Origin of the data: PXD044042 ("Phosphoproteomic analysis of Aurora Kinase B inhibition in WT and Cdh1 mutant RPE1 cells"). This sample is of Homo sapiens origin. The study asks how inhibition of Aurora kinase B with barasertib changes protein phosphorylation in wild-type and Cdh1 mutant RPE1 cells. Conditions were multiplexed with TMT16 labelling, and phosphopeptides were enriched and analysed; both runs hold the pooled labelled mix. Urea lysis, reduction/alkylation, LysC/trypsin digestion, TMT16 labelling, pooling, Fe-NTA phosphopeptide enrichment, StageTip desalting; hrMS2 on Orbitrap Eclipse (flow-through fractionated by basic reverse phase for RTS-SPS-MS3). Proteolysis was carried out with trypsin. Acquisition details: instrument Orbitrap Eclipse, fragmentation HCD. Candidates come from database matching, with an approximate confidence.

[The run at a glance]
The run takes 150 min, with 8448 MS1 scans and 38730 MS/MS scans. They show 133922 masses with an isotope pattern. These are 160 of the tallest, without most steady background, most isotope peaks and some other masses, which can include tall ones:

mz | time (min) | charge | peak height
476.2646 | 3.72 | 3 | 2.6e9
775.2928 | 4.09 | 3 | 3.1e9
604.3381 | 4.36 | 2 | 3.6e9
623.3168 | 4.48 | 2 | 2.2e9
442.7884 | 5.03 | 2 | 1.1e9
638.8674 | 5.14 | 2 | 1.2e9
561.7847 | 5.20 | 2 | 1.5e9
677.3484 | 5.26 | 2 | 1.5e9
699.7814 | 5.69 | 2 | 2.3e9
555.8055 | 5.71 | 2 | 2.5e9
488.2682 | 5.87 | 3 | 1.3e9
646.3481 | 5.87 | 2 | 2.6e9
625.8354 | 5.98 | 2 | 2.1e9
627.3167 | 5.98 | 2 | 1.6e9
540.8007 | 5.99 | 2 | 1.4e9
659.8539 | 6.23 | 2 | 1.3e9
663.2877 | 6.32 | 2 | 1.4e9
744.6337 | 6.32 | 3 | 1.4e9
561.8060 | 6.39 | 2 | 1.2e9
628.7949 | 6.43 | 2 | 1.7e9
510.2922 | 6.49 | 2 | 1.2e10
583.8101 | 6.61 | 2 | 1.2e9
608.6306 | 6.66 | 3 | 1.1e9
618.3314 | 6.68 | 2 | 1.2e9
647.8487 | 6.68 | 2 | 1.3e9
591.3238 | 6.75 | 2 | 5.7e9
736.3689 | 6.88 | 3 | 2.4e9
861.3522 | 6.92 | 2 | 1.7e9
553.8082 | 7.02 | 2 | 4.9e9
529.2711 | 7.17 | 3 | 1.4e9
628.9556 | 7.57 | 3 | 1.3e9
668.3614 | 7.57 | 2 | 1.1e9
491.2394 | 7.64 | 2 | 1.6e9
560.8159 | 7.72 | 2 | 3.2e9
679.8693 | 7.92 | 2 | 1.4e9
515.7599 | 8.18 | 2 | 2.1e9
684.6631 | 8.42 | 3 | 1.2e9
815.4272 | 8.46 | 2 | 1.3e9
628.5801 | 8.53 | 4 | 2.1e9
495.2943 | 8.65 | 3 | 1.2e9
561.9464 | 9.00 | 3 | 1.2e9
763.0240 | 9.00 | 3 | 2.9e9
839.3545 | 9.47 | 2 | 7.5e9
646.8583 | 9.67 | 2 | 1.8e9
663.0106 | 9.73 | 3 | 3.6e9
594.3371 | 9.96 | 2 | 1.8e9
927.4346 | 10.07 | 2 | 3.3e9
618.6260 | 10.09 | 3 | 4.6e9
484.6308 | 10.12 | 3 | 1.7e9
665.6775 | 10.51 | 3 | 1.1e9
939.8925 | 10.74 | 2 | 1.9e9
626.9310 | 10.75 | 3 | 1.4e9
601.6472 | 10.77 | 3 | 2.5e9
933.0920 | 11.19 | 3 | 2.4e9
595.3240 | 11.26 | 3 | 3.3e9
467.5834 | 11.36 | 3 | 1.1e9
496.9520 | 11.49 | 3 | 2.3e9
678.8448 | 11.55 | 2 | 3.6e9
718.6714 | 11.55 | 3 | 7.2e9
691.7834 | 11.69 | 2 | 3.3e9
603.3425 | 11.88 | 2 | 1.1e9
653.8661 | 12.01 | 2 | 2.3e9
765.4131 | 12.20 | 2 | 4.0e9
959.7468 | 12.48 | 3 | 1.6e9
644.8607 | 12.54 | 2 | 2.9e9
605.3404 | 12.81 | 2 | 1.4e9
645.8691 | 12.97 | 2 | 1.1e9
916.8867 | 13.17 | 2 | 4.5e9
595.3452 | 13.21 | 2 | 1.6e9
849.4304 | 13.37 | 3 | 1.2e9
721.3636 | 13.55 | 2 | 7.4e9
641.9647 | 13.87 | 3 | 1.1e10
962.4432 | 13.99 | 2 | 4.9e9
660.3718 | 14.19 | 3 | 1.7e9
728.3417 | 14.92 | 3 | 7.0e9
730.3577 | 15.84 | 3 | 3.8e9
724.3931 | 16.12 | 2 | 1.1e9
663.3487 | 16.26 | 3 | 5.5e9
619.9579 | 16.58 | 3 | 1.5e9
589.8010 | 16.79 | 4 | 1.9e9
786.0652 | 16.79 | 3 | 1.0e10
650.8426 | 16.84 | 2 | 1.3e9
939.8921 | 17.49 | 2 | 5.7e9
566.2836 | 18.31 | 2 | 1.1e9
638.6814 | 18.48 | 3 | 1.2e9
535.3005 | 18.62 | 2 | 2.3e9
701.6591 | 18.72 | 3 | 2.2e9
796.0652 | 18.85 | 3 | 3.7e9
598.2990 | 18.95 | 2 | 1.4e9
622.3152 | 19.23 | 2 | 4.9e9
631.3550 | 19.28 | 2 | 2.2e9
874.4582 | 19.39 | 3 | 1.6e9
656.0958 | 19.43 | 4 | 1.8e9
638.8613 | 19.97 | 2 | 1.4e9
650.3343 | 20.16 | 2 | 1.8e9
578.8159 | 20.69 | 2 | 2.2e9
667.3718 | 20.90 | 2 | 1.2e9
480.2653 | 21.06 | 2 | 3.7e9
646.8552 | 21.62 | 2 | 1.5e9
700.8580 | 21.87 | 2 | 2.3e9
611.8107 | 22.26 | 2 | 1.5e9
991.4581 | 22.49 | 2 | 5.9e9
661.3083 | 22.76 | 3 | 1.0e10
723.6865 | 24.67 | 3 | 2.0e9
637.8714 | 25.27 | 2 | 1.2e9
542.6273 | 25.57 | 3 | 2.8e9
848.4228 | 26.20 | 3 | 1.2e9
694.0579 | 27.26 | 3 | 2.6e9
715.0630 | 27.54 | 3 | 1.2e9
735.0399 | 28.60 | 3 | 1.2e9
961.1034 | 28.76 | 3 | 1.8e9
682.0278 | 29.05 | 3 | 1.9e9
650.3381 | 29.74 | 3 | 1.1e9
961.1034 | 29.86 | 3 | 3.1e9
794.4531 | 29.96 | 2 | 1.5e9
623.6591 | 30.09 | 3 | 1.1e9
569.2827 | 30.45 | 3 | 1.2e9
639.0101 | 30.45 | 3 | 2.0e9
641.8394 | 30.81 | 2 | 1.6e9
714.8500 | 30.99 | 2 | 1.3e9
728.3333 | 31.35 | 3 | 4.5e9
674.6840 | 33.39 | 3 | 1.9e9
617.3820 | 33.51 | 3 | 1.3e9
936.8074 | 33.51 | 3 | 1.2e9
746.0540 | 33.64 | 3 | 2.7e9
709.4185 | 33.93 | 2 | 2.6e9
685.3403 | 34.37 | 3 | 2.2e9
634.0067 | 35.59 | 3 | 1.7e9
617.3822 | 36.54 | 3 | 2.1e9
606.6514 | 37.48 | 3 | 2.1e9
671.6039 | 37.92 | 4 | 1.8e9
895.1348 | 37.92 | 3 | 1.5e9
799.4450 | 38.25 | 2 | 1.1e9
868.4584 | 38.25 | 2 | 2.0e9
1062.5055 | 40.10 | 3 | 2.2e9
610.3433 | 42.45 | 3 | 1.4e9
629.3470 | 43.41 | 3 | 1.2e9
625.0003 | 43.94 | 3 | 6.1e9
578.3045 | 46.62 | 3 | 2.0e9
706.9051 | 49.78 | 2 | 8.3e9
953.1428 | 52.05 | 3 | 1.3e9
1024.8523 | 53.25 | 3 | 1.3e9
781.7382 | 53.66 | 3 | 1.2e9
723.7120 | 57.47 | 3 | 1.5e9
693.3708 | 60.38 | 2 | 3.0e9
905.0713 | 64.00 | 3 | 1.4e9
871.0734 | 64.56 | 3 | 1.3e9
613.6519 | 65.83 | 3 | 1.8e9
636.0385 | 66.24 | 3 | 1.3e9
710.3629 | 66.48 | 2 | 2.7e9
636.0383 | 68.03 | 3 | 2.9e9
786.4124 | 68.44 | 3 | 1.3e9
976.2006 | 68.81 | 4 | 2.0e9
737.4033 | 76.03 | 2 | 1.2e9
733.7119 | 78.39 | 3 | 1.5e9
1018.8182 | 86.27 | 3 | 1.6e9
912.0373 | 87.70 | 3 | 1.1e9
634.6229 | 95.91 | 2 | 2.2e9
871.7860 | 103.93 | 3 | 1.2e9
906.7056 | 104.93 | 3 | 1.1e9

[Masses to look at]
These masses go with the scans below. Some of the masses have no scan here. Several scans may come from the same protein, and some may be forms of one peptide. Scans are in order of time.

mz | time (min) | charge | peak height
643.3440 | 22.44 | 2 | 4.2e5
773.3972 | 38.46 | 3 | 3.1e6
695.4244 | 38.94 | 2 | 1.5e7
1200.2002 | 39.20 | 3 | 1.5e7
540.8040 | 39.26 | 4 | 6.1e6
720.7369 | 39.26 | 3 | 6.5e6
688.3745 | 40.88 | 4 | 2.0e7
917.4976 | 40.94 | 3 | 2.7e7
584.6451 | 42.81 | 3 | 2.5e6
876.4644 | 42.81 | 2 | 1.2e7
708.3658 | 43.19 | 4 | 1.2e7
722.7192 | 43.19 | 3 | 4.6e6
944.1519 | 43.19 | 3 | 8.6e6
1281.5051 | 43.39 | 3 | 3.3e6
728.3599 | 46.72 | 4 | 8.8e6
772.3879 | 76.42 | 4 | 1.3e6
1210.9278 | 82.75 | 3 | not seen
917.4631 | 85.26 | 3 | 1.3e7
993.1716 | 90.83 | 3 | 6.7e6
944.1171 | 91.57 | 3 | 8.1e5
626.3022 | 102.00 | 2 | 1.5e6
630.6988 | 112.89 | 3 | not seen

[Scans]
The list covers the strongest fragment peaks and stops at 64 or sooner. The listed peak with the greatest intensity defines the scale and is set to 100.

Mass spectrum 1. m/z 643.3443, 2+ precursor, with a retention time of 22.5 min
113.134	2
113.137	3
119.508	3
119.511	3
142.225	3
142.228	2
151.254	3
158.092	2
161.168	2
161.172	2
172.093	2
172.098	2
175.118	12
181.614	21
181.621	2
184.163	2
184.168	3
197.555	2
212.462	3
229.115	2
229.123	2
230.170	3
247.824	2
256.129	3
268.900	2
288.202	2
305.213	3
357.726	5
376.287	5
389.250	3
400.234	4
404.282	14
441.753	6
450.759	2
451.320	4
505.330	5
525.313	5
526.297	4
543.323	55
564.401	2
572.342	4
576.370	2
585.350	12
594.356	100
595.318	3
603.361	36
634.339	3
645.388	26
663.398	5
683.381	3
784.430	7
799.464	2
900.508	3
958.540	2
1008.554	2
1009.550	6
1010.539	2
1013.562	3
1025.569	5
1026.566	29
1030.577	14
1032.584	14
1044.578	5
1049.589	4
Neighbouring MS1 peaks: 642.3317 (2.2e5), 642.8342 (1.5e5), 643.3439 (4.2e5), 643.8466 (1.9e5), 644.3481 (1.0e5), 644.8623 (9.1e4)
Peak identities:
| m/z | ion |
|---|---|
| 158.092 | y1-NH3 |
| 175.118 | y1 |
| 256.129 | internal-PGT |
| 288.202 | y2 |
| 305.213 | whole tag |
| 376.287 | a1 |
| 389.250 | y3 |
| 404.282 | b1 |
| 505.330 | b2 |
| 525.313 | y5-H2O |
| 526.297 | y5-NH3 |
| 543.323 | y5 |
| 576.370 | b3 |
| 594.356 | parent-H3PO4++ |
| 634.339 | parent-H2O++ |
| 645.388 | b4-H3PO4 |
| 683.381 | y7-H3PO4 |
| 784.430 | y8-H3PO4 |
| 799.464 | b6-H3PO4 |
| 900.508 | b7-H3PO4 |
Sequence: (tmtpro)-VTAS(ph)PGTLR, 0.99
Protein: Isoform 2 of Splicing factor, suppressor of white-apricot homolog (SFSWAP, Q12872-2)

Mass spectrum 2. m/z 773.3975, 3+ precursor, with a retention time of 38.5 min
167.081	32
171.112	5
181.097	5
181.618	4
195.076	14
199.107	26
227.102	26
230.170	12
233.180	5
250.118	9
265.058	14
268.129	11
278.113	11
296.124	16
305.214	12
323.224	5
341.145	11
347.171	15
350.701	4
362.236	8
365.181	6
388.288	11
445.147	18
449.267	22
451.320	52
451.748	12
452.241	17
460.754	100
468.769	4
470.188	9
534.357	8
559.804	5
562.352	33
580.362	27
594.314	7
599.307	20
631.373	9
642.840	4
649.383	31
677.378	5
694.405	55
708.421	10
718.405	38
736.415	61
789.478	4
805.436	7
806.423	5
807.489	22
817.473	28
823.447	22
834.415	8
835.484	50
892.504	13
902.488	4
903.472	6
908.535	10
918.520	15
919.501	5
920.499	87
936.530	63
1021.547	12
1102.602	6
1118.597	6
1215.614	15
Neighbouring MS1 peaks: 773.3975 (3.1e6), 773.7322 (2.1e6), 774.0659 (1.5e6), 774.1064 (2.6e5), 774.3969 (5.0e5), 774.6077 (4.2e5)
Peak identities:
| m/z | ion |
|---|---|
| 171.112 | internal-TP-CO |
| 181.097 | internal-TP-H2O |
| 199.107 | internal-TP |
| 227.102 | internal-PE |
| 265.058 | internal-PS(ph) |
| 305.214 | whole tag |
| 341.145 | internal-PEN |
| 362.236 | b1 |
| 449.267 | b2 |
| 451.320 | y1 |
| 451.748 | y5-H2O++ |
| 452.241 | y5-NH3++ |
| 460.754 | y5++ |
| 470.188 | internal-PENE |
| 534.357 | a3 |
| 559.804 | y7++ |
| 562.352 | b3 |
| 580.362 | y2 |
| 594.314 | y8-H3PO4++ |
| 631.373 | b4-H2O |
| 642.840 | y9-H3PO4++ |
| 649.383 | b4 |
| 677.378 | y3-NH3 |
| 694.405 | y3 |
| 708.421 | a5 |
| 718.405 | b5-H2O |
| 736.415 | b5 |
| 805.436 | y4-H2O |
| 806.423 | y4-NH3 |
| 807.489 | a6 |
| 817.473 | b6-H2O |
| 823.447 | y4 |
| 835.484 | b6 |
| 902.488 | y5-H2O |
| 903.472 | y5-NH3 |
| 908.535 | a7 |
| 918.520 | b7-H2O |
| 920.499 | y5 |
| 936.530 | b7 |
| 1021.547 | y6 |
| 1102.602 | b9-H3PO4 |
| 1118.597 | y7 |
Sequence: (tmtpro)-GSLSSVTPS(ph)PTPENEK(tmtpro), 0.99
Protein: Amyloid beta precursor protein binding family B member 2 (APBB2, Q92870)

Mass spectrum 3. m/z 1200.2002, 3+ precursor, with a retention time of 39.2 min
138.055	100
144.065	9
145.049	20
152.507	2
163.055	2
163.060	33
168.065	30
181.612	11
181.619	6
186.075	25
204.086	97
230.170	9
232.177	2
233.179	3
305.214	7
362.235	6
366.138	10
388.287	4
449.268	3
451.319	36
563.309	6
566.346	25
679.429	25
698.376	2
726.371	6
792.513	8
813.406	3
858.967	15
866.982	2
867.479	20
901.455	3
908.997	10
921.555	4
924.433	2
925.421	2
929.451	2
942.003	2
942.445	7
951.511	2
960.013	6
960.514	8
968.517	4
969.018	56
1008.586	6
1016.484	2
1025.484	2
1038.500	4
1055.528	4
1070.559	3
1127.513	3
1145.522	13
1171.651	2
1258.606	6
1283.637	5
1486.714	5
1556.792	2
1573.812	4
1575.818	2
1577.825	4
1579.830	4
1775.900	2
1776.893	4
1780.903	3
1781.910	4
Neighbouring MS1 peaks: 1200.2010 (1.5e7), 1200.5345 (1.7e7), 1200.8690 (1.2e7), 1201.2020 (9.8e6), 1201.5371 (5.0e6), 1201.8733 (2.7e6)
Peak identities:
| m/z | ion |
|---|---|
| 138.055 | oxonium HexNAc fragment |
| 144.065 | oxonium HexNAc fragment |
| 168.065 | oxonium HexNAc-2H2O |
| 186.075 | oxonium HexNAc-H2O |
| 204.086 | oxonium HexNAc |
| 305.214 | whole tag |
| 362.235 | b1 |
| 366.138 | oxonium HexHexNAc |
| 449.268 | b2 |
| 451.319 | y1 |
| 563.309 | b3 |
| 566.346 | y2 |
| 679.429 | y3 |
| 698.376 | a4 |
| 726.371 | b4 |
| 792.513 | y4 |
| 813.406 | b5 |
| 867.479 | Y0++ |
| 921.555 | y5 |
| 924.433 | b6-H2O |
| 925.421 | b6-NH3 |
| 942.445 | b6 |
| 969.018 | Y1++ |
| 1008.586 | y6 |
| 1038.500 | b7-NH3 |
| 1055.528 | b7 |
| 1070.559 | Y2++ |
| 1171.651 | y7 |
| 1283.637 | b9 |
Sequence: (tmtpro)-GSN(HexNAc2Hex9)YSEILDK(tmtpro), 0.90
Protein: Follistatin-related protein 1 (FSTL1, Q12841)

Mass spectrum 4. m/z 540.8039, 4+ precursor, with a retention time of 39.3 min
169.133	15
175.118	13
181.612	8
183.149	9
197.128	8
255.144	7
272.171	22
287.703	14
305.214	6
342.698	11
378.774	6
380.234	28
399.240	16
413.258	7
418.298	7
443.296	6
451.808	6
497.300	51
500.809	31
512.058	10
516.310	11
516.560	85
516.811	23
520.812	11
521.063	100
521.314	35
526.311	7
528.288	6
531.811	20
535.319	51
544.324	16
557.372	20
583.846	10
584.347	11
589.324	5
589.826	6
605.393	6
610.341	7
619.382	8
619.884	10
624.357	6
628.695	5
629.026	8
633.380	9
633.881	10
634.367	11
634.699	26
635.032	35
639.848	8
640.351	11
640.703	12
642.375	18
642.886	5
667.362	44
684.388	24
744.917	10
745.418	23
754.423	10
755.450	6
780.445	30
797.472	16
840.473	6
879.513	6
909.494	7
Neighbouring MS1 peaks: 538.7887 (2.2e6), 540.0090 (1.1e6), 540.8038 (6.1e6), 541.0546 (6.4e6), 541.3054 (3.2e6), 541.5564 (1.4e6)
Peak identities:
| m/z | ion |
|---|---|
| 169.133 | internal-PV-CO |
| 175.118 | y1 |
| 197.128 | internal-PV |
| 255.144 | y2-NH3 |
| 272.171 | y2 |
| 287.703 | b2++ |
| 305.214 | whole tag |
| 342.698 | y6++ |
| 399.240 | y7++ |
| 418.298 | b1 |
| 443.296 | b5++ |
| 497.300 | y9++ |
| 500.809 | b6++ |
| 516.310 | parent-H3PO4++++ |
| 531.811 | y10-H3PO4++ |
| 535.319 | b7-H3PO4++ |
| 557.372 | b2-NH3 |
| 583.846 | b8-H3PO4++ |
| 584.347 | b8-H3PO4++ 13C |
| 589.324 | y11-H3PO4++ |
| 589.826 | y11-H3PO4++ 13C |
| 610.341 | y5-NH3 |
| 633.380 | b9-H3PO4++ |
| 633.881 | b9-H3PO4++ 13C |
| 639.848 | y12-H3PO4++ |
| 640.351 | y12-H3PO4++ 13C |
| 667.362 | y6-NH3 |
| 684.388 | y6 |
| 744.917 | y14-H3PO4++ |
| 780.445 | y7-NH3 |
| 797.472 | y7 |
| 879.513 | y8-NH3 |
Sequence: (tmtpro)-LRPITDS(ph)PVLGAQRPR, 0.99
Protein: Methionine adenosyltransferase 2 subunit beta (MAT2B, Q9NZL9)

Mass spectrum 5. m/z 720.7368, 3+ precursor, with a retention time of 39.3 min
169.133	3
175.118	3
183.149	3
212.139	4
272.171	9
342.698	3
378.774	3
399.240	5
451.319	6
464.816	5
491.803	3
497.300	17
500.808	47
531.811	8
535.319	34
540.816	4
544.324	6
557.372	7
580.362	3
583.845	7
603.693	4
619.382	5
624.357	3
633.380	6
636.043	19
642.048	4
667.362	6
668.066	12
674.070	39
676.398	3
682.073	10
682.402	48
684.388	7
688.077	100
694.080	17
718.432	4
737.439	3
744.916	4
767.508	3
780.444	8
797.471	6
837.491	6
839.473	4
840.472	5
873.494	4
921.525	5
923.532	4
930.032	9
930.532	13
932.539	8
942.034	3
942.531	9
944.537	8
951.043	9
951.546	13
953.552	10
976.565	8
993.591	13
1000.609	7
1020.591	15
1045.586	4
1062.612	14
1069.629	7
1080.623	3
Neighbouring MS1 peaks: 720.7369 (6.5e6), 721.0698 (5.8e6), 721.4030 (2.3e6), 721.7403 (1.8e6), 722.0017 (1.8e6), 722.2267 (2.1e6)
The same neutral mass as scan 4, at another charge and at about the same time. The peaks in common include scan 4's b6++, y1, y2, y6, y6++, y7, y7++ and y9++.
Peak identities:
| m/z | ion |
|---|---|
| 175.118 | y1 |
| 272.171 | y2 |
| 342.698 | y6++ |
| 399.240 | y7++ |
| 491.803 | b6-H2O++ |
| 497.300 | y9++ |
| 500.808 | b6++ |
| 531.811 | y10-H3PO4++ |
| 535.319 | b7-H3PO4++ |
| 557.372 | b2-NH3 |
| 583.845 | b8-H3PO4++ |
| 633.380 | b9-H3PO4++ |
| 667.362 | y6-NH3 |
| 684.388 | y6 |
| 688.077 | parent-H3PO4+++ |
| 718.432 | b11-H3PO4++ |
| 744.916 | y14-H3PO4++ |
| 767.508 | b4-NH3 |
| 780.444 | y7-NH3 |
| 797.471 | y7 |
| 976.565 | y9-NH3 |
| 993.591 | y9 |
| 1000.609 | b6 |
| 1062.612 | y10-H3PO4 |
| 1069.629 | b7-H3PO4 |
Sequence: (tmtpro)-LRPITDS(ph)PVLGAQRPR, 0.99
Protein: Methionine adenosyltransferase 2 subunit beta (MAT2B, Q9NZL9)

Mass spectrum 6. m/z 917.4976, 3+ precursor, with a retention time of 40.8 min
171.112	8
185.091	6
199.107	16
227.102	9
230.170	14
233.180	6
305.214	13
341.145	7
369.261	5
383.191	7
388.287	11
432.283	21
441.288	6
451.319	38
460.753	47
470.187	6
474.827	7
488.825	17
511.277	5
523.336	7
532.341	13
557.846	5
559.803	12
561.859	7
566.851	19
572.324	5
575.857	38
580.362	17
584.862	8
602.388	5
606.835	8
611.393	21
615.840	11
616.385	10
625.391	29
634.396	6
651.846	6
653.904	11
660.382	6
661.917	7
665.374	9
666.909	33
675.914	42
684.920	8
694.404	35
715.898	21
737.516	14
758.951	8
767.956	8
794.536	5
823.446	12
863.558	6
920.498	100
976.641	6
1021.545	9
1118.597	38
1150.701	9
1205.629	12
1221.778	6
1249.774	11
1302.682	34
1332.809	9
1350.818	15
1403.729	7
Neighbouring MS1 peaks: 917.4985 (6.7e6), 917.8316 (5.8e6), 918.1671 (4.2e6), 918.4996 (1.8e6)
Against scan 2, this peptide measures about 432.30 Da heavier. The peaks in common include scan 2's y2, y3, y4, y5, y5++, y6, y7 and y7++. Shifted by that mass: scan 2's b1 to 794.536 (b2 here).
Peak identities:
| m/z | ion |
|---|---|
| 171.112 | internal-TP-CO |
| 185.091 | internal-PS |
| 199.107 | internal-TP |
| 227.102 | internal-PE |
| 305.214 | whole tag |
| 341.145 | internal-PEN |
| 369.261 | b1++ |
| 383.191 | internal-TPSP |
| 432.283 | b3-H3PO4++ |
| 451.319 | y1 |
| 460.753 | y5++ |
| 470.187 | internal-PENE |
| 488.825 | b4-H3PO4++ |
| 511.277 | y6++ |
| 532.341 | b5-H3PO4++ |
| 559.803 | y7++ |
| 572.324 | b5-H2O++ |
| 575.857 | b6-H3PO4++ |
| 580.362 | y2 |
| 615.840 | b6-H2O++ |
| 625.391 | b7-H3PO4++ |
| 651.846 | y9++ |
| 665.374 | b7-H2O++ |
| 675.914 | b8-H3PO4++ |
| 694.404 | y3 |
| 715.898 | b8-H2O++ |
| 737.516 | b1 |
| 767.956 | b10-H3PO4++ |
| 794.536 | b2 |
| 823.446 | y4 |
| 863.558 | b3-H3PO4 |
| 920.498 | y5 |
| 976.641 | b4-H3PO4 |
| 1021.545 | y6 |
| 1118.597 | y7 |
| 1150.701 | b6-H3PO4 |
| 1205.629 | y8 |
| 1249.774 | b7-H3PO4 |
| 1302.682 | y9 |
| 1350.818 | b8-H3PO4 |
| 1403.729 | y10 |
Sequence: (tmtpro)-K(tmtpro)GS(ph)LSSVTPSPTPENEK(tmtpro), 0.95
Protein: Amyloid beta precursor protein binding family B member 2 (APBB2, Q92870)

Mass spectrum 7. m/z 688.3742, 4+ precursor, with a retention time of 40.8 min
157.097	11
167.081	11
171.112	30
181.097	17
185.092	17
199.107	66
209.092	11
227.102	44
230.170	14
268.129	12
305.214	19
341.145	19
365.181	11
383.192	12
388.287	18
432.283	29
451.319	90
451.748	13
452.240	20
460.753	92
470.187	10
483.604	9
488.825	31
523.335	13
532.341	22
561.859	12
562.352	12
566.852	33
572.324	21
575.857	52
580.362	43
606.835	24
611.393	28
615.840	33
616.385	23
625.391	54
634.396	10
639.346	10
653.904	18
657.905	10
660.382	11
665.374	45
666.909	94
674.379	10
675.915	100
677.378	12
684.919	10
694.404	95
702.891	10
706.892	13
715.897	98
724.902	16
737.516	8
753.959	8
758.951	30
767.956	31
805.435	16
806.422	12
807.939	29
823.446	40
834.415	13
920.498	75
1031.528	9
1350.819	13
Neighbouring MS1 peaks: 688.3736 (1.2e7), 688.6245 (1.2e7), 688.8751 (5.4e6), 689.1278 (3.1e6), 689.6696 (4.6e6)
The same neutral mass as scan 6, at another charge and at about the same time. Shared peaks include that scan's b1, y1, y2, y3, y4, y5 and y5++.
Peak identities:
| m/z | ion |
|---|---|
| 157.097 | internal-PS-CO |
| 167.081 | internal-PS-H2O |
| 171.112 | internal-TP-CO |
| 181.097 | internal-TP-H2O |
| 185.092 | internal-PS |
| 199.107 | internal-TP |
| 209.092 | internal-PE-H2O |
| 227.102 | internal-PE |
| 305.214 | whole tag |
| 341.145 | internal-PEN |
| 383.192 | internal-TPSP |
| 432.283 | b3-H3PO4++ |
| 451.319 | y1 |
| 451.748 | y5-H2O++ |
| 452.240 | y5-NH3++ |
| 460.753 | y5++ |
| 470.187 | internal-PENE |
| 488.825 | b4-H3PO4++ |
| 532.341 | b5-H3PO4++ |
| 562.352 | y2-H2O |
| 572.324 | b5-H2O++ |
| 575.857 | b6-H3PO4++ |
| 580.362 | y2 |
| 615.840 | b6-H2O++ |
| 625.391 | b7-H3PO4++ |
| 665.374 | b7-H2O++ |
| 674.379 | b7++ |
| 675.915 | b8-H3PO4++ |
| 677.378 | y3-NH3 |
| 694.404 | y3 |
| 715.897 | b8-H2O++ |
| 724.902 | b8++ |
| 737.516 | b1 |
| 767.956 | b10-H3PO4++ |
| 805.435 | y4-H2O |
| 806.422 | y4-NH3 |
| 807.939 | b10-H2O++ |
| 823.446 | y4 |
| 920.498 | y5 |
| 1350.819 | b8-H3PO4 |
Sequence: (tmtpro)-K(tmtpro)GS(ph)LSSVTPSPTPENEK(tmtpro), 0.99
Protein: Amyloid beta precursor protein binding family B member 2 (APBB2, Q92870)

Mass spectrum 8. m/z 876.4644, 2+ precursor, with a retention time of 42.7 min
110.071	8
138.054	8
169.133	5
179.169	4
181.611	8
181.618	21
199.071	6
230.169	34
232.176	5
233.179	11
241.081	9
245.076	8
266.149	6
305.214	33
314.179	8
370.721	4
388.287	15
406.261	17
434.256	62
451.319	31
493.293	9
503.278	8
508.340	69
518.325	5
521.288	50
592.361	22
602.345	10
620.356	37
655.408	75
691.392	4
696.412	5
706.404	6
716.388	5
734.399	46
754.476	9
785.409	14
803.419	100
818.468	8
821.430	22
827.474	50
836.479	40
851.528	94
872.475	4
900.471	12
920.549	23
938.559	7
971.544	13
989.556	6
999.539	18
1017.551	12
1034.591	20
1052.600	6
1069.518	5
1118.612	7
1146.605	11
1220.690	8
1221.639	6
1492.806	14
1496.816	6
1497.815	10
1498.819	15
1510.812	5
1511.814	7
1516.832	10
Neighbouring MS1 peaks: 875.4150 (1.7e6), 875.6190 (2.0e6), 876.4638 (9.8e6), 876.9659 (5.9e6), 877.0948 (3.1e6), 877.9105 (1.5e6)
Peak identities:
| m/z | ion |
|---|---|
| 305.214 | whole tag |
| 406.261 | a1 |
| 434.256 | b1 |
| 451.319 | y1 |
| 493.293 | a2 |
| 503.278 | b2-H2O |
| 508.340 | y2 |
| 521.288 | b2 |
| 592.361 | a3 |
| 602.345 | b3-H2O |
| 620.356 | b3 |
| 655.408 | y3 |
| 706.404 | a4 |
| 716.388 | b4-H2O |
| 734.399 | b4 |
| 754.476 | y4 |
| 803.419 | b5-H3PO4 |
| 827.474 | parent-H3PO4++ |
| 851.528 | y5 |
| 900.471 | b6-H3PO4 |
| 920.549 | y6-H3PO4 |
| 999.539 | b7-H3PO4 |
| 1034.591 | y7-H3PO4 |
| 1146.605 | b8-H3PO4 |
| 1220.690 | y9-H3PO4 |
Sequence: (tmtpro)-ESVNS(ph)PVFGK(tmtpro), 0.99
Protein: Ankyrin repeat domain-containing protein 26 (ANKRD26, Q9UPS8)

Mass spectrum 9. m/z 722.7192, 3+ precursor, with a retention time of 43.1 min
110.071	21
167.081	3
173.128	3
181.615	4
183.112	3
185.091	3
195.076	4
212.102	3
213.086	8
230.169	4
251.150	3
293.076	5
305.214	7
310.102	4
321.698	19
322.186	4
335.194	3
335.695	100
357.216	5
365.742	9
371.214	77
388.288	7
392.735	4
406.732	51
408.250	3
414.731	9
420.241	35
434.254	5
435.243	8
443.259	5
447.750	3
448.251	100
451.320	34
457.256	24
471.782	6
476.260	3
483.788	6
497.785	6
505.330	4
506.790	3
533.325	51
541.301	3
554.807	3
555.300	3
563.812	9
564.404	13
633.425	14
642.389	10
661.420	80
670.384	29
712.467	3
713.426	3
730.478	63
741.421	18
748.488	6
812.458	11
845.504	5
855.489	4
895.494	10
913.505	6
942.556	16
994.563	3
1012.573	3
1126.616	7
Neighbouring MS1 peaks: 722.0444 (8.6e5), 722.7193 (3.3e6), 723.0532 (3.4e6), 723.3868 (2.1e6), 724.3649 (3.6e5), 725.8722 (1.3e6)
Peak identities:
| m/z | ion |
|---|---|
| 110.071 | imm. H |
| 185.091 | internal-PD-CO |
| 212.102 | internal-NP |
| 213.086 | internal-PD |
| 251.150 | internal-LH |
| 305.214 | whole tag |
| 322.186 | internal-LHA |
| 335.695 | b3++ |
| 365.742 | y4-H3PO4++ |
| 371.214 | b4++ |
| 406.732 | b5++ |
| 414.731 | y4++ |
| 420.241 | b1 |
| 448.251 | b6-H2O++ |
| 451.320 | y1 |
| 457.256 | b6++ |
| 471.782 | y6-H3PO4++ |
| 497.785 | b7-H2O++ |
| 505.330 | a2 |
| 506.790 | b7++ |
| 533.325 | b2 |
| 554.807 | b8-H2O++ |
| 555.300 | b8-NH3++ |
| 563.812 | b8++ |
| 564.404 | y2 |
| 633.425 | y3-H3PO4 |
| 642.389 | a3 |
| 670.384 | b3 |
| 713.426 | a4 |
| 730.478 | y4-H3PO4 |
| 741.421 | b4 |
| 812.458 | b5 |
| 845.504 | y5-H3PO4 |
| 895.494 | b6-H2O |
| 913.505 | b6 |
| 942.556 | y6-H3PO4 |
| 994.563 | b7-H2O |
| 1012.573 | b7 |
| 1126.616 | b8 |
Sequence: (tmtpro)-DLHAATVNPDPS(ph)LK(tmtpro), 0.99
Protein: Amyloid beta precursor protein binding family B member 2 (APBB2, Q92870)

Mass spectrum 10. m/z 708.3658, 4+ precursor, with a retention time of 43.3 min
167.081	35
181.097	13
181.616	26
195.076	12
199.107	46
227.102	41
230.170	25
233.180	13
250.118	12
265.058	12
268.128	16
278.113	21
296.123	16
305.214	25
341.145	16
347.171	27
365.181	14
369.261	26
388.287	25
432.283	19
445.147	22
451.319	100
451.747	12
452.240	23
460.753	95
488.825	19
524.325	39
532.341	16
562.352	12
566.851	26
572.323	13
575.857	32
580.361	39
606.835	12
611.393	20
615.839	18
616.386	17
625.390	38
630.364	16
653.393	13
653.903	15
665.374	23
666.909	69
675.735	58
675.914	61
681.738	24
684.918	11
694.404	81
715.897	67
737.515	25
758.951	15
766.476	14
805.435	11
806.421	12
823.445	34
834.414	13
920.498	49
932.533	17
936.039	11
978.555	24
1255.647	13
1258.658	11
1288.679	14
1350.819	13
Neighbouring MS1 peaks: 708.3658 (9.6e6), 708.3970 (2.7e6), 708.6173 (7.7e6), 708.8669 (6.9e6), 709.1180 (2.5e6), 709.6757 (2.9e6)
Relative to scan 6, this peptide measures about 79.96 Da heavier. Shared peaks include scan 6's b1, b1++, y1, y2, y3, y4, y5 and y5++.
Peak identities:
| m/z | ion |
|---|---|
| 181.097 | internal-TP-H2O |
| 199.107 | internal-TP |
| 227.102 | internal-PE |
| 265.058 | internal-PS(ph) |
| 305.214 | whole tag |
| 341.145 | internal-PEN |
| 369.261 | b1++ |
| 432.283 | b3-H3PO4++ |
| 451.319 | y1 |
| 451.747 | y5-H2O++ |
| 452.240 | y5-NH3++ |
| 460.753 | y5++ |
| 488.825 | b4-H3PO4++ |
| 532.341 | b5-H3PO4++ |
| 562.352 | y2-H2O |
| 572.323 | b5-H2O++ |
| 575.857 | b6-H3PO4++ |
| 580.361 | y2 |
| 615.839 | b6-H2O++ |
| 625.390 | b7-H3PO4++ |
| 665.374 | b7-H2O++ |
| 675.914 | b8-H3PO4++ |
| 694.404 | y3 |
| 715.897 | b8-H2O++ |
| 737.515 | b1 |
| 805.435 | y4-H2O |
| 806.421 | y4-NH3 |
| 823.445 | y4 |
| 920.498 | y5 |
| 1350.819 | b8-H3PO4 |
Sequence: (tmtpro)-K(tmtpro)GS(ph)LSSVTPS(ph)PTPENEK(tmtpro), 0.65; (tmtpro)-K(tmtpro)GS(ph)LSSVTPSPT(ph)PENEK(tmtpro), 0.25
The doubt is over which residue is modified.
Protein: Amyloid beta precursor protein binding family B member 2 (APBB2, Q92870)

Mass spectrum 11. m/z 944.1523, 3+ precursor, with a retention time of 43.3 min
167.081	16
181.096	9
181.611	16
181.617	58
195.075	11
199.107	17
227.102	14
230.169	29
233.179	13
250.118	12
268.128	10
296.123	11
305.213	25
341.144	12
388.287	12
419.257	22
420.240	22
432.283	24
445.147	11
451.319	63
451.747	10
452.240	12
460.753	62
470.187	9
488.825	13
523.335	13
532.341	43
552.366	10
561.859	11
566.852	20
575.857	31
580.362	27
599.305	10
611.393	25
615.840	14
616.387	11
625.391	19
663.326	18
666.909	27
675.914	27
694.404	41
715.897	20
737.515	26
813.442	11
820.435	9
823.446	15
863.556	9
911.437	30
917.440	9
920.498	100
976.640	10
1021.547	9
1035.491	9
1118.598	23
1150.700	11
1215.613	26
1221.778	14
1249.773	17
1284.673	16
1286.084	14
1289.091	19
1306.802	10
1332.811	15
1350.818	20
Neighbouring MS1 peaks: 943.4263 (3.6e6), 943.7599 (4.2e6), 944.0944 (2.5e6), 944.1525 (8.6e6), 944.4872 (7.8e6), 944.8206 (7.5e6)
Relative to scan 6, this peptide measures about 79.96 Da heavier. Shared peaks include that scan's y1, y2, y3, y4, y5, y5++, y6 and y7.
Peak identities:
| m/z | ion |
|---|---|
| 181.096 | internal-TP-H2O |
| 199.107 | internal-TP |
| 227.102 | internal-PE |
| 305.213 | whole tag |
| 341.144 | internal-PEN |
| 432.283 | b3-H3PO4++ |
| 451.319 | y1 |
| 451.747 | y5-H2O++ |
| 452.240 | y5-NH3++ |
| 460.753 | y5++ |
| 470.187 | internal-PENE |
| 488.825 | b4-H3PO4++ |
| 532.341 | b5-H3PO4++ |
| 575.857 | b6-H3PO4++ |
| 580.362 | y2 |
| 615.840 | b6-H2O++ |
| 625.391 | b7-H3PO4++ |
| 675.914 | b8-H3PO4++ |
| 694.404 | y3 |
| 715.897 | b8-H2O++ |
| 737.515 | b1 |
| 823.446 | y4 |
| 863.556 | b3-H3PO4 |
| 920.498 | y5 |
| 976.640 | b4-H3PO4 |
| 1021.547 | y6 |
| 1118.598 | y7 |
| 1150.700 | b6-H3PO4 |
| 1249.773 | b7-H3PO4 |
| 1284.673 | y9-H3PO4 |
| 1350.818 | b8-H3PO4 |
Sequence: (tmtpro)-K(tmtpro)GS(ph)LSSVTPS(ph)PTPENEK(tmtpro), 0.95
Protein: Amyloid beta precursor protein binding family B member 2 (APBB2, Q92870)

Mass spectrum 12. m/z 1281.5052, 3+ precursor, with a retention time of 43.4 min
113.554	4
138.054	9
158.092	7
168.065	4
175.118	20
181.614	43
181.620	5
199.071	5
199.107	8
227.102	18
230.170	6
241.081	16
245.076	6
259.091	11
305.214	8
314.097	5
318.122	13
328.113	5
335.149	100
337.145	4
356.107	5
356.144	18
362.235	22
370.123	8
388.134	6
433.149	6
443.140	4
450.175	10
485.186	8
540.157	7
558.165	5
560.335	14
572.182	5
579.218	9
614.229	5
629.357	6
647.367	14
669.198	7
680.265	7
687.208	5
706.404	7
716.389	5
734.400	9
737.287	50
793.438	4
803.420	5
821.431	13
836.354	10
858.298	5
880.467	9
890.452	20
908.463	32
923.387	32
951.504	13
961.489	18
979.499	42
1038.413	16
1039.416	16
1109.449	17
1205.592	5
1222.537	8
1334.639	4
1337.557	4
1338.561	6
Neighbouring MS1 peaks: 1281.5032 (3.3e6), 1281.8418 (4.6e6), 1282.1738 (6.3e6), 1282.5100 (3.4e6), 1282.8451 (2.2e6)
Peak identities:
| m/z | ion |
|---|---|
| 158.092 | y1-NH3 |
| 175.118 | y1 |
| 199.107 | internal-PT |
| 227.102 | internal-PE |
| 241.081 | internal-EE-H2O |
| 245.076 | internal-ED |
| 259.091 | internal-EE |
| 305.214 | whole tag |
| 318.122 | y2-NH3 |
| 335.149 | y2 |
| 356.144 | internal-PEE |
| 362.235 | b1 |
| 370.123 | internal-EEE-H2O |
| 388.134 | internal-EEE |
| 433.149 | y3-NH3 |
| 450.175 | y3 |
| 485.186 | internal-PEEE |
| 560.335 | b3 |
| 579.218 | y4 |
| 614.229 | internal-PEEEE |
| 629.357 | b4-H2O |
| 647.367 | b4 |
| 680.265 | y5 |
| 706.404 | a5 |
| 716.389 | b5-H2O |
| 734.400 | b5 |
| 737.287 | y6 |
| 793.438 | a6 |
| 803.420 | b6-H2O |
| 821.431 | b6 |
| 836.354 | y7 |
| 880.467 | a7 |
| 890.452 | b7-H2O |
| 908.463 | b7 |
| 923.387 | y8 |
| 951.504 | a8 |
| 961.489 | b8-H2O |
| 979.499 | b8 |
| 1038.413 | y9 |
| 1039.416 | y9 13C |
| 1109.449 | y10 |
| 1205.592 | b10 |
| 1222.537 | y11 |
| 1334.639 | b11 |
| 1337.557 | y12 |
| 1338.561 | y12 13C |
Sequence: (tmtpro)-GPTSSSSAPEEEEEDDS(ph)EEEDLADSVGTEDC(cam)R, 0.99
Protein: PR domain zinc finger protein 4 (PRDM4, Q9UKN5)

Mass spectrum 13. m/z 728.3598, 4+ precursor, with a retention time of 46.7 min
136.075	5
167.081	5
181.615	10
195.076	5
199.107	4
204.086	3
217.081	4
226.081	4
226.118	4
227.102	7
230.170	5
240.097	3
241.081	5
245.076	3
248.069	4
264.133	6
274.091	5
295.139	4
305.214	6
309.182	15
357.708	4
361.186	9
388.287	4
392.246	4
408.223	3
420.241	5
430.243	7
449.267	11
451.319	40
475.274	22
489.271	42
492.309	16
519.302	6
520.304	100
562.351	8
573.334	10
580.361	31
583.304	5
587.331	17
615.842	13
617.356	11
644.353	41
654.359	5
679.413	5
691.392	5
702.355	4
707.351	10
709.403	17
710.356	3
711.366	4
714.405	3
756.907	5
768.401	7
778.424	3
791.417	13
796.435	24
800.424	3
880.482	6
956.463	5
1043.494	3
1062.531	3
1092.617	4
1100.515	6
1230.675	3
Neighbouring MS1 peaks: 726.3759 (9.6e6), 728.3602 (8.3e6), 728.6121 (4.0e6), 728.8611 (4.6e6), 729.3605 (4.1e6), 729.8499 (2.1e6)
Peak identities:
| m/z | ion |
|---|---|
| 217.081 | internal-SE |
| 226.118 | internal-GAP |
| 248.069 | internal-SC(cam) |
| 305.214 | whole tag |
| 392.246 | b1 |
| 408.223 | internal-PPVGG |
| 449.267 | b2 |
| 451.319 | y1 |
| 492.309 | a3 |
| 520.304 | b3 |
| 562.351 | y2-H2O |
| 580.361 | y2 |
| 617.356 | b4 |
| 691.392 | y3-H2O |
| 709.403 | y3 |
| 714.405 | b5 |
| 778.424 | y4-H2O |
| 796.435 | y4 |
| 880.482 | b7-H3PO4 |
| 956.463 | y5 |
| 1043.494 | y6 |
| 1100.515 | y7 |
| 1230.675 | b11-H3PO4 |
Sequence: (tmtpro)-SGAPPPS(ph)PPVGGPAGSLGSC(cam)SEEK(tmtpro), 0.99
Protein: Isoform 2 of Autophagy-related protein 2 homolog A (ATG2A, Q2TAZ0-3) (or a close relative)

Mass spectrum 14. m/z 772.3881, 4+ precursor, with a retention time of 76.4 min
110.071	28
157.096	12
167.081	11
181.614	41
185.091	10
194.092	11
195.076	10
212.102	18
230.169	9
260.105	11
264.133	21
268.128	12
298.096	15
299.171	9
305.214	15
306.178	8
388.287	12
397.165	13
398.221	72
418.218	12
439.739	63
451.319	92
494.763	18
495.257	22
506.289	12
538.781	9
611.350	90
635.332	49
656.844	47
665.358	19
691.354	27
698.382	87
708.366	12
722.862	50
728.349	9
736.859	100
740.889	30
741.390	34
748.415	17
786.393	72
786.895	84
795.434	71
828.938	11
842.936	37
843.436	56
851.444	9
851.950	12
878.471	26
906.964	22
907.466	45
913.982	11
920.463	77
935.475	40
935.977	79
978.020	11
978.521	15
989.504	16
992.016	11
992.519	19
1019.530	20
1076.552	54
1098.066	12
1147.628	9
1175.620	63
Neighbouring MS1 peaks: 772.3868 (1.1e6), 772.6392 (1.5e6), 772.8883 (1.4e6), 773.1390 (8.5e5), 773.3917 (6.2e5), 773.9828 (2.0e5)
Peak identities:
| m/z | ion |
|---|---|
| 110.071 | imm. H |
| 157.096 | internal-VG |
| 167.081 | internal-PS-H2O |
| 185.091 | internal-PS |
| 260.105 | internal-C(cam)V |
| 298.096 | internal-HC(cam) |
| 299.171 | internal-LQG |
| 305.214 | whole tag |
| 306.178 | y2++ |
| 397.165 | internal-VHC(cam) |
| 398.221 | y4++ |
| 439.739 | y5-H3PO4++ |
| 451.319 | y1 |
| 506.289 | b2 |
| 611.350 | y2 |
| 635.332 | b3 |
| 656.844 | b10++ |
| 698.382 | y3 |
| 728.349 | b11-NH3++ |
| 736.859 | b11++ |
| 748.415 | b4 |
| 786.393 | b12++ |
| 786.895 | b12++ 13C |
| 795.434 | y4 |
| 842.936 | b13++ |
| 843.436 | b13++ 13C |
| 878.471 | y5-H3PO4 |
| 906.964 | b14++ |
| 907.466 | y13-H3PO4++ |
| 920.463 | b6 |
| 935.475 | b15++ |
| 935.977 | b15++ 13C |
| 992.016 | b16++ |
| 992.519 | b16++ 13C |
| 1019.530 | b7 |
| 1076.552 | b8 |
| 1147.628 | a9 |
| 1175.620 | b9 |
Sequence: (tmtpro)-SNELGDVGVHC(cam)VLQGLQT(ph)PSC(cam)K(tmtpro), 0.99
Protein: Ribonuclease inhibitor (RNH1, P13489)

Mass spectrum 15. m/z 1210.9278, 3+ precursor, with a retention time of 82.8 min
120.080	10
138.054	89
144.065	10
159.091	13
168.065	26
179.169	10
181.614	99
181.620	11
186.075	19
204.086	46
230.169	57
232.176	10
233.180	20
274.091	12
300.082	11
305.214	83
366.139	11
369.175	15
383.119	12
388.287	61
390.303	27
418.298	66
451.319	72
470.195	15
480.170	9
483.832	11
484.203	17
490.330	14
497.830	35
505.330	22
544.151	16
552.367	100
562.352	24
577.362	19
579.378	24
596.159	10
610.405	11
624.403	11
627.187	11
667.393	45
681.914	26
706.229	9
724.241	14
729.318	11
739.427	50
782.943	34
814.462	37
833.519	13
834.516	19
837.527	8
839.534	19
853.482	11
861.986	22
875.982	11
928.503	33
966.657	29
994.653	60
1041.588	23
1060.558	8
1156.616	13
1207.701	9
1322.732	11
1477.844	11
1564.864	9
Peak identities:
| m/z | ion |
|---|---|
| 120.080 | imm. F |
| 159.091 | imm. W |
| 305.214 | whole tag |
| 369.175 | internal-PGVD |
| 390.303 | a1 |
| 418.298 | b1 |
| 451.319 | y1 |
| 484.203 | internal-PGVDD |
| 490.330 | internal-GK(tmtpro) |
| 497.830 | b4++ |
| 505.330 | b2 |
| 552.367 | y2 |
| 562.352 | b3 |
| 577.362 | internal-SGK(tmtpro) |
| 596.159 | internal-PTS(ph)DD |
| 624.403 | b7++ |
| 667.393 | y3 |
| 681.914 | b8++ |
| 739.427 | b9++ |
| 782.943 | b10++ |
| 814.462 | y4 |
| 875.982 | b11++ |
| 928.503 | y5 |
| 966.657 | a4 |
| 994.653 | b4 |
| 1041.588 | y6 |
| 1156.616 | y7 |
| 1477.844 | b9 |
Sequence: (tmtpro)-LSGK(tmtpro)PGVDDSWPTS(ph)DDEDLNFDTK(tmtpro), 0.65; (tmtpro)-LSGK(tmtpro)PGVDDSWPT(ph)SDDEDLNFDTK(tmtpro), 0.30
The doubt is over which residue is modified.
Protein: Ankyrin repeat domain-containing protein 26 (ANKRD26, Q9UPS8)

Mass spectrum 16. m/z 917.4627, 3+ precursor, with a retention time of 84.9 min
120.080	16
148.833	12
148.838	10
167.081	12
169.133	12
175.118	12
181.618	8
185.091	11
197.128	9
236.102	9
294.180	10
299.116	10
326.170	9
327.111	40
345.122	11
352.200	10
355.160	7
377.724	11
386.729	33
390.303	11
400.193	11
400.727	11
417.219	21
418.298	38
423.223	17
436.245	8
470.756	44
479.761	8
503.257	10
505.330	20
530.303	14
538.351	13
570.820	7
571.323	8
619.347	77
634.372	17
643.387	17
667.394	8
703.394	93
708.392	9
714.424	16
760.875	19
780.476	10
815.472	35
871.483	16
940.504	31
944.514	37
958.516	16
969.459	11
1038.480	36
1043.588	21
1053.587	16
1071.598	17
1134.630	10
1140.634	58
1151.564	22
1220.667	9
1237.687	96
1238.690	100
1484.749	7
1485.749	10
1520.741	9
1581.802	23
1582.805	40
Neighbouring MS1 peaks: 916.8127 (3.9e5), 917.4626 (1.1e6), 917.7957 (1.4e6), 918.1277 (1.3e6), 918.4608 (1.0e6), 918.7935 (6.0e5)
Peak identities:
| m/z | ion |
|---|---|
| 167.081 | internal-PS-H2O |
| 169.133 | internal-PV-CO |
| 175.118 | y1 |
| 185.091 | internal-PS |
| 197.128 | internal-PV |
| 294.180 | internal-PPV |
| 326.170 | internal-PVE |
| 327.111 | internal-PSC(cam)-H2O |
| 345.122 | internal-PSC(cam) |
| 390.303 | a1 |
| 400.193 | y3-NH3 |
| 417.219 | y3 |
| 418.298 | b1 |
| 423.223 | internal-PPVE |
| 505.330 | b2 |
| 530.303 | y4 |
| 570.820 | y10++ |
| 571.323 | y10++ 13C |
| 619.347 | y11++ |
| 634.372 | b3 |
| 643.387 | y5 |
| 703.394 | b4-H3PO4 |
| 714.424 | y6 |
| 815.472 | y7 |
| 871.483 | b6-H3PO4 |
| 944.514 | y8 |
| 958.516 | b7-H3PO4 |
| 969.459 | b6 |
| 1038.480 | b7-H2O |
| 1043.588 | y9 |
| 1071.598 | b8-H3PO4 |
| 1140.634 | y10 |
| 1151.564 | b8-H2O |
| 1220.667 | y11-NH3 |
| 1237.687 | y11 |
| 1238.690 | y11 13C |
| 1484.749 | y13 |
| 1485.749 | y13 13C |
| 1581.802 | y14 |
| 1582.805 | y14 13C |
Sequence: (tmtpro)-LSES(ph)PASLPSC(cam)PPVETALINQR, 0.99
Protein: Isoform 2 of Autophagy-related protein 2 homolog A (ATG2A, Q2TAZ0-3) (or a close relative)

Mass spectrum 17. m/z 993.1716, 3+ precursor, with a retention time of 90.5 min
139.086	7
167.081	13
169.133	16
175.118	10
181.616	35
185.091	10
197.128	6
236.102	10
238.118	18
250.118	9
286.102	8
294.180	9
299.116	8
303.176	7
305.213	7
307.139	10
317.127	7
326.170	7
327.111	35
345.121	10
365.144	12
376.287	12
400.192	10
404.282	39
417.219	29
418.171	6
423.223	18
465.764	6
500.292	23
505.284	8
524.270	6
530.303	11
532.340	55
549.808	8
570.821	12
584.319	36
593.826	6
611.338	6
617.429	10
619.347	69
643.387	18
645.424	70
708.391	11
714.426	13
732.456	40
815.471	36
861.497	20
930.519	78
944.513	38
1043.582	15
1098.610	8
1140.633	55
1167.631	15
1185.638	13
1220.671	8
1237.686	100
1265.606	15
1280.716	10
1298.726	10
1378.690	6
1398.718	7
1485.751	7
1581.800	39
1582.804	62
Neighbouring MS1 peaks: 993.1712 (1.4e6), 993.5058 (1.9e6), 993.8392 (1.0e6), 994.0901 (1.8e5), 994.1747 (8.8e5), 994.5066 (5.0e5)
Compared with scan 16, this peptide measures about 227.13 Da heavier. Recurring here: that scan's y7, y8, y9, y10, y10++, y11, y11++ and y14. Shifted by that mass: scan 16's b1 to 645.424 (b3 here), b2 to 732.456 (b4 here), b3 to 861.497 (b5 here).
Peak identities:
| m/z | ion |
|---|---|
| 167.081 | internal-PS-H2O |
| 169.133 | internal-PV-CO |
| 175.118 | y1 |
| 185.091 | internal-PS |
| 197.128 | internal-PV |
| 294.180 | internal-PPV |
| 303.176 | y2 |
| 305.213 | whole tag |
| 326.170 | internal-PVE |
| 327.111 | internal-PSC(cam)-H2O |
| 345.121 | internal-PSC(cam) |
| 376.287 | a1 |
| 400.192 | y3-NH3 |
| 404.282 | b1 |
| 417.219 | y3 |
| 423.223 | internal-PPVE |
| 524.270 | internal-PPVET |
| 530.303 | y4 |
| 532.340 | b2 |
| 570.821 | y10++ |
| 611.338 | internal-PVETAL |
| 617.429 | a3 |
| 619.347 | y11++ |
| 643.387 | y5 |
| 645.424 | b3 |
| 714.426 | y6 |
| 732.456 | b4 |
| 815.471 | y7 |
| 861.497 | b5 |
| 930.519 | b6-H3PO4 |
| 944.513 | y8 |
| 1043.582 | y9 |
| 1098.610 | b8-H3PO4 |
| 1140.633 | y10 |
| 1185.638 | b9-H3PO4 |
| 1220.671 | y11-NH3 |
| 1237.686 | y11 |
| 1265.606 | b9-H2O |
| 1298.726 | b10-H3PO4 |
| 1378.690 | b10-H2O |
| 1581.800 | y14 |
| 1582.804 | y14 13C |
Sequence: (tmtpro)-VQLSES(ph)PASLPSC(cam)PPVETALINQR, 0.99
Protein: Isoform 2 of Autophagy-related protein 2 homolog A (ATG2A, Q2TAZ0-3)

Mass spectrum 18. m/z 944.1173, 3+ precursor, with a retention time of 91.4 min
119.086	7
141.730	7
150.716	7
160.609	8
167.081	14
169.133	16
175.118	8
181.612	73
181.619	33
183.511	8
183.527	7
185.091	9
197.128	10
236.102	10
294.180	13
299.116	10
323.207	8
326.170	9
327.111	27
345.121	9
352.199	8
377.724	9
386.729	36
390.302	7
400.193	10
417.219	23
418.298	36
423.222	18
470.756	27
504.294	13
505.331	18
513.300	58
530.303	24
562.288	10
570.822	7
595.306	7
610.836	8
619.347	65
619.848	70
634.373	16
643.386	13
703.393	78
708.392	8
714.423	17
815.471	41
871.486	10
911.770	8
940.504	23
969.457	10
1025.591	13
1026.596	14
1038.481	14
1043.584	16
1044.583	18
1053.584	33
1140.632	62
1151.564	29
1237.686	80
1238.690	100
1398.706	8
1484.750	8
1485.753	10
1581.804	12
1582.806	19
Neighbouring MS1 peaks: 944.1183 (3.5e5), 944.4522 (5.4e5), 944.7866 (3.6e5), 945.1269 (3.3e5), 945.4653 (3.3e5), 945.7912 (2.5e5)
Against scan 16, the neutral mass is about 79.96 Da heavier. Recurring here: that scan's y7, y9, y10, y10++, y11, y11++, y13 and y14.
Peak identities:
| m/z | ion |
|---|---|
| 167.081 | internal-PS-H2O |
| 169.133 | internal-PV-CO |
| 175.118 | y1 |
| 185.091 | internal-PS |
| 197.128 | internal-PV |
| 294.180 | internal-PPV |
| 326.170 | internal-PVE |
| 327.111 | internal-PSC(cam)-H2O |
| 345.121 | internal-PSC(cam) |
| 390.302 | a1 |
| 400.193 | y3-NH3 |
| 417.219 | y3 |
| 418.298 | b1 |
| 423.222 | internal-PPVE |
| 505.331 | b2 |
| 530.303 | y4 |
| 570.822 | y10++ |
| 595.306 | internal-PPVETA |
| 610.836 | y11-NH3++ |
| 619.347 | y11++ |
| 619.848 | y11++ 13C |
| 634.373 | b3 |
| 643.386 | y5 |
| 703.393 | b4-H3PO4 |
| 714.423 | y6 |
| 815.471 | y7 |
| 871.486 | b6-H3PO4 |
| 969.457 | b6 |
| 1038.481 | b7-H3PO4 |
| 1043.584 | y9 |
| 1044.583 | y9 13C |
| 1140.632 | y10 |
| 1151.564 | b8-H3PO4 |
| 1237.686 | y11 |
| 1238.690 | y11 13C |
| 1484.750 | y13 |
| 1485.753 | y13 13C |
| 1581.804 | y14 |
| 1582.806 | y14 13C |
Sequence: (tmtpro)-LSES(ph)PAS(ph)LPSC(cam)PPVETALINQR, 0.99
Protein: Isoform 2 of Autophagy-related protein 2 homolog A (ATG2A, Q2TAZ0-3) (or a close relative)

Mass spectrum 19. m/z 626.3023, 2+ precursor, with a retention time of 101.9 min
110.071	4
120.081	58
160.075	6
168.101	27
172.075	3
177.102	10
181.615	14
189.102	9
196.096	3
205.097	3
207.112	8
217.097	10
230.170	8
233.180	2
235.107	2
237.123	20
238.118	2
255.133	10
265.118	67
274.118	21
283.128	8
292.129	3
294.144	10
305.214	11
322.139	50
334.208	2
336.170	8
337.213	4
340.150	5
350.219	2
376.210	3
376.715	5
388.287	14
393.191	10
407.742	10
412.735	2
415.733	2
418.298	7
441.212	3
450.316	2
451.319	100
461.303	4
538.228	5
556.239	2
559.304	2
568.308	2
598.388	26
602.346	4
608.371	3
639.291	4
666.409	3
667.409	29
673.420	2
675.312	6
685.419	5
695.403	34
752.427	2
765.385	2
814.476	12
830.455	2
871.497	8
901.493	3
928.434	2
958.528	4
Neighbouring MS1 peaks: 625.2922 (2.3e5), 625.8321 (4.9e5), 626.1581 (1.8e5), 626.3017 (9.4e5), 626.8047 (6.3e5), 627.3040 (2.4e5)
Peak identities: none
Sequence: no reliable match

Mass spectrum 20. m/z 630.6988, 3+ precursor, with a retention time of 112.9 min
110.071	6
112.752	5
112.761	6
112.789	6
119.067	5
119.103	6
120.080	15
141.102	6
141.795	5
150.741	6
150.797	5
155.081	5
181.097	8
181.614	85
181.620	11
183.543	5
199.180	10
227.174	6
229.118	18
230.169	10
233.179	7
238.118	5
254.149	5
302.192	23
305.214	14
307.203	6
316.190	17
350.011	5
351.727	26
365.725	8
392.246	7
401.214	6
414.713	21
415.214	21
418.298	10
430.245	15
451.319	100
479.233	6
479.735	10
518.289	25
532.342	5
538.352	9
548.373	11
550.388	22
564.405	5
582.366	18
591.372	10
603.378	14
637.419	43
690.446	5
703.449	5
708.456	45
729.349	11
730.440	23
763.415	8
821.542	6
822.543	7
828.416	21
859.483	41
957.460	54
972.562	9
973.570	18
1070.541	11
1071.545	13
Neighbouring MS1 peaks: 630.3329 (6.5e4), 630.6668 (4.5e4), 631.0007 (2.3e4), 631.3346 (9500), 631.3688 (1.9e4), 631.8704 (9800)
Peak identities: none
Sequence: no confident match

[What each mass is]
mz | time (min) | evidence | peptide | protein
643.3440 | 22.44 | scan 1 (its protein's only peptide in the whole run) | (tmtpro)-VTAS(ph)PGTLR | SFSWAP (rests on one peptide)
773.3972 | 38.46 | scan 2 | (tmtpro)-GSLSSVTPS(ph)PTPENEK(tmtpro) | APBB2
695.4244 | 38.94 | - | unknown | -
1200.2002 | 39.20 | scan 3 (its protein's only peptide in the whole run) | (tmtpro)-GSN(HexNAc2Hex9)YSEILDK(tmtpro) | FSTL1 (rests on one peptide)
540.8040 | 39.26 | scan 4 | (tmtpro)-LRPITDS(ph)PVLGAQRPR | MAT2B
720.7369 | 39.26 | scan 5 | (tmtpro)-LRPITDS(ph)PVLGAQRPR | MAT2B
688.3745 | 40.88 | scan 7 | (tmtpro)-K(tmtpro)GS(ph)LSSVTPSPTPENEK(tmtpro) | APBB2
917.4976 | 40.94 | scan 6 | (tmtpro)-K(tmtpro)GS(ph)LSSVTPSPTPENEK(tmtpro) | APBB2
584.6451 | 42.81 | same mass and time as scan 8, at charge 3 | (tmtpro)-ESVNS(ph)PVFGK(tmtpro) | ANKRD26
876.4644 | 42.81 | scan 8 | (tmtpro)-ESVNS(ph)PVFGK(tmtpro) | ANKRD26
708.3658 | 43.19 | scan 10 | (tmtpro)-K(tmtpro)GS(ph)LSSVTPS(ph)PTPENEK(tmtpro) (site uncertain) | APBB2
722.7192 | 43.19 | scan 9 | (tmtpro)-DLHAATVNPDPS(ph)LK(tmtpro) | APBB2
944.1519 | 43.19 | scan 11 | (tmtpro)-K(tmtpro)GS(ph)LSSVTPS(ph)PTPENEK(tmtpro) | APBB2
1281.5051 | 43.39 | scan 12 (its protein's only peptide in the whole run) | (tmtpro)-GPTSSSSAPEEEEEDDS(ph)EEEDLADSVGTEDC(cam)R | PRDM4 (rests on one peptide)
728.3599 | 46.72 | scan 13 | (tmtpro)-SGAPPPS(ph)PPVGGPAGSLGSC(cam)SEEK(tmtpro) | ATG2A (or a close relative)
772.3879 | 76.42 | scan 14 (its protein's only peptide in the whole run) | (tmtpro)-SNELGDVGVHC(cam)VLQGLQT(ph)PSC(cam)K(tmtpro) | RNH1 (rests on one peptide)
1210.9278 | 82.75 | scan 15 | (tmtpro)-LSGK(tmtpro)PGVDDSWPTS(ph)DDEDLNFDTK(tmtpro) (site uncertain) | ANKRD26
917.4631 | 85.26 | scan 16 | (tmtpro)-LSES(ph)PASLPSC(cam)PPVETALINQR | ATG2A (or a close relative)
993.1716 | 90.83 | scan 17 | (tmtpro)-VQLSES(ph)PASLPSC(cam)PPVETALINQR | ATG2A
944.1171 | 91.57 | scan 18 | (tmtpro)-LSES(ph)PAS(ph)LPSC(cam)PPVETALINQR | ATG2A (or a close relative)
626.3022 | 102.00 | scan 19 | unknown | -
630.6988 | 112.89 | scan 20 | unknown | -

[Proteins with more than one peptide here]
- Scans 2, 6, 7, 9, 10 and 11: 3 peptides of Amyloid beta precursor protein binding family B member 2 (APBB2, Q92870). These scans cover residues 332-348 and 369-382 of its 758 residues.
- Scans 8 and 15: 2 peptides of Ankyrin repeat domain-containing protein 26 (ANKRD26, Q9UPS8). These scans cover residues 248-271 and 627-636 of its 1710 residues.
- Scans 13, 16, 17 and 18: 3 peptides of Isoform 2 of Autophagy-related protein 2 homolog A (ATG2A, Q2TAZ0-3). These scans cover residues 1260-1283 and 1323-1346 of its 1940 residues. 2 of the peptides could also come from a close relative.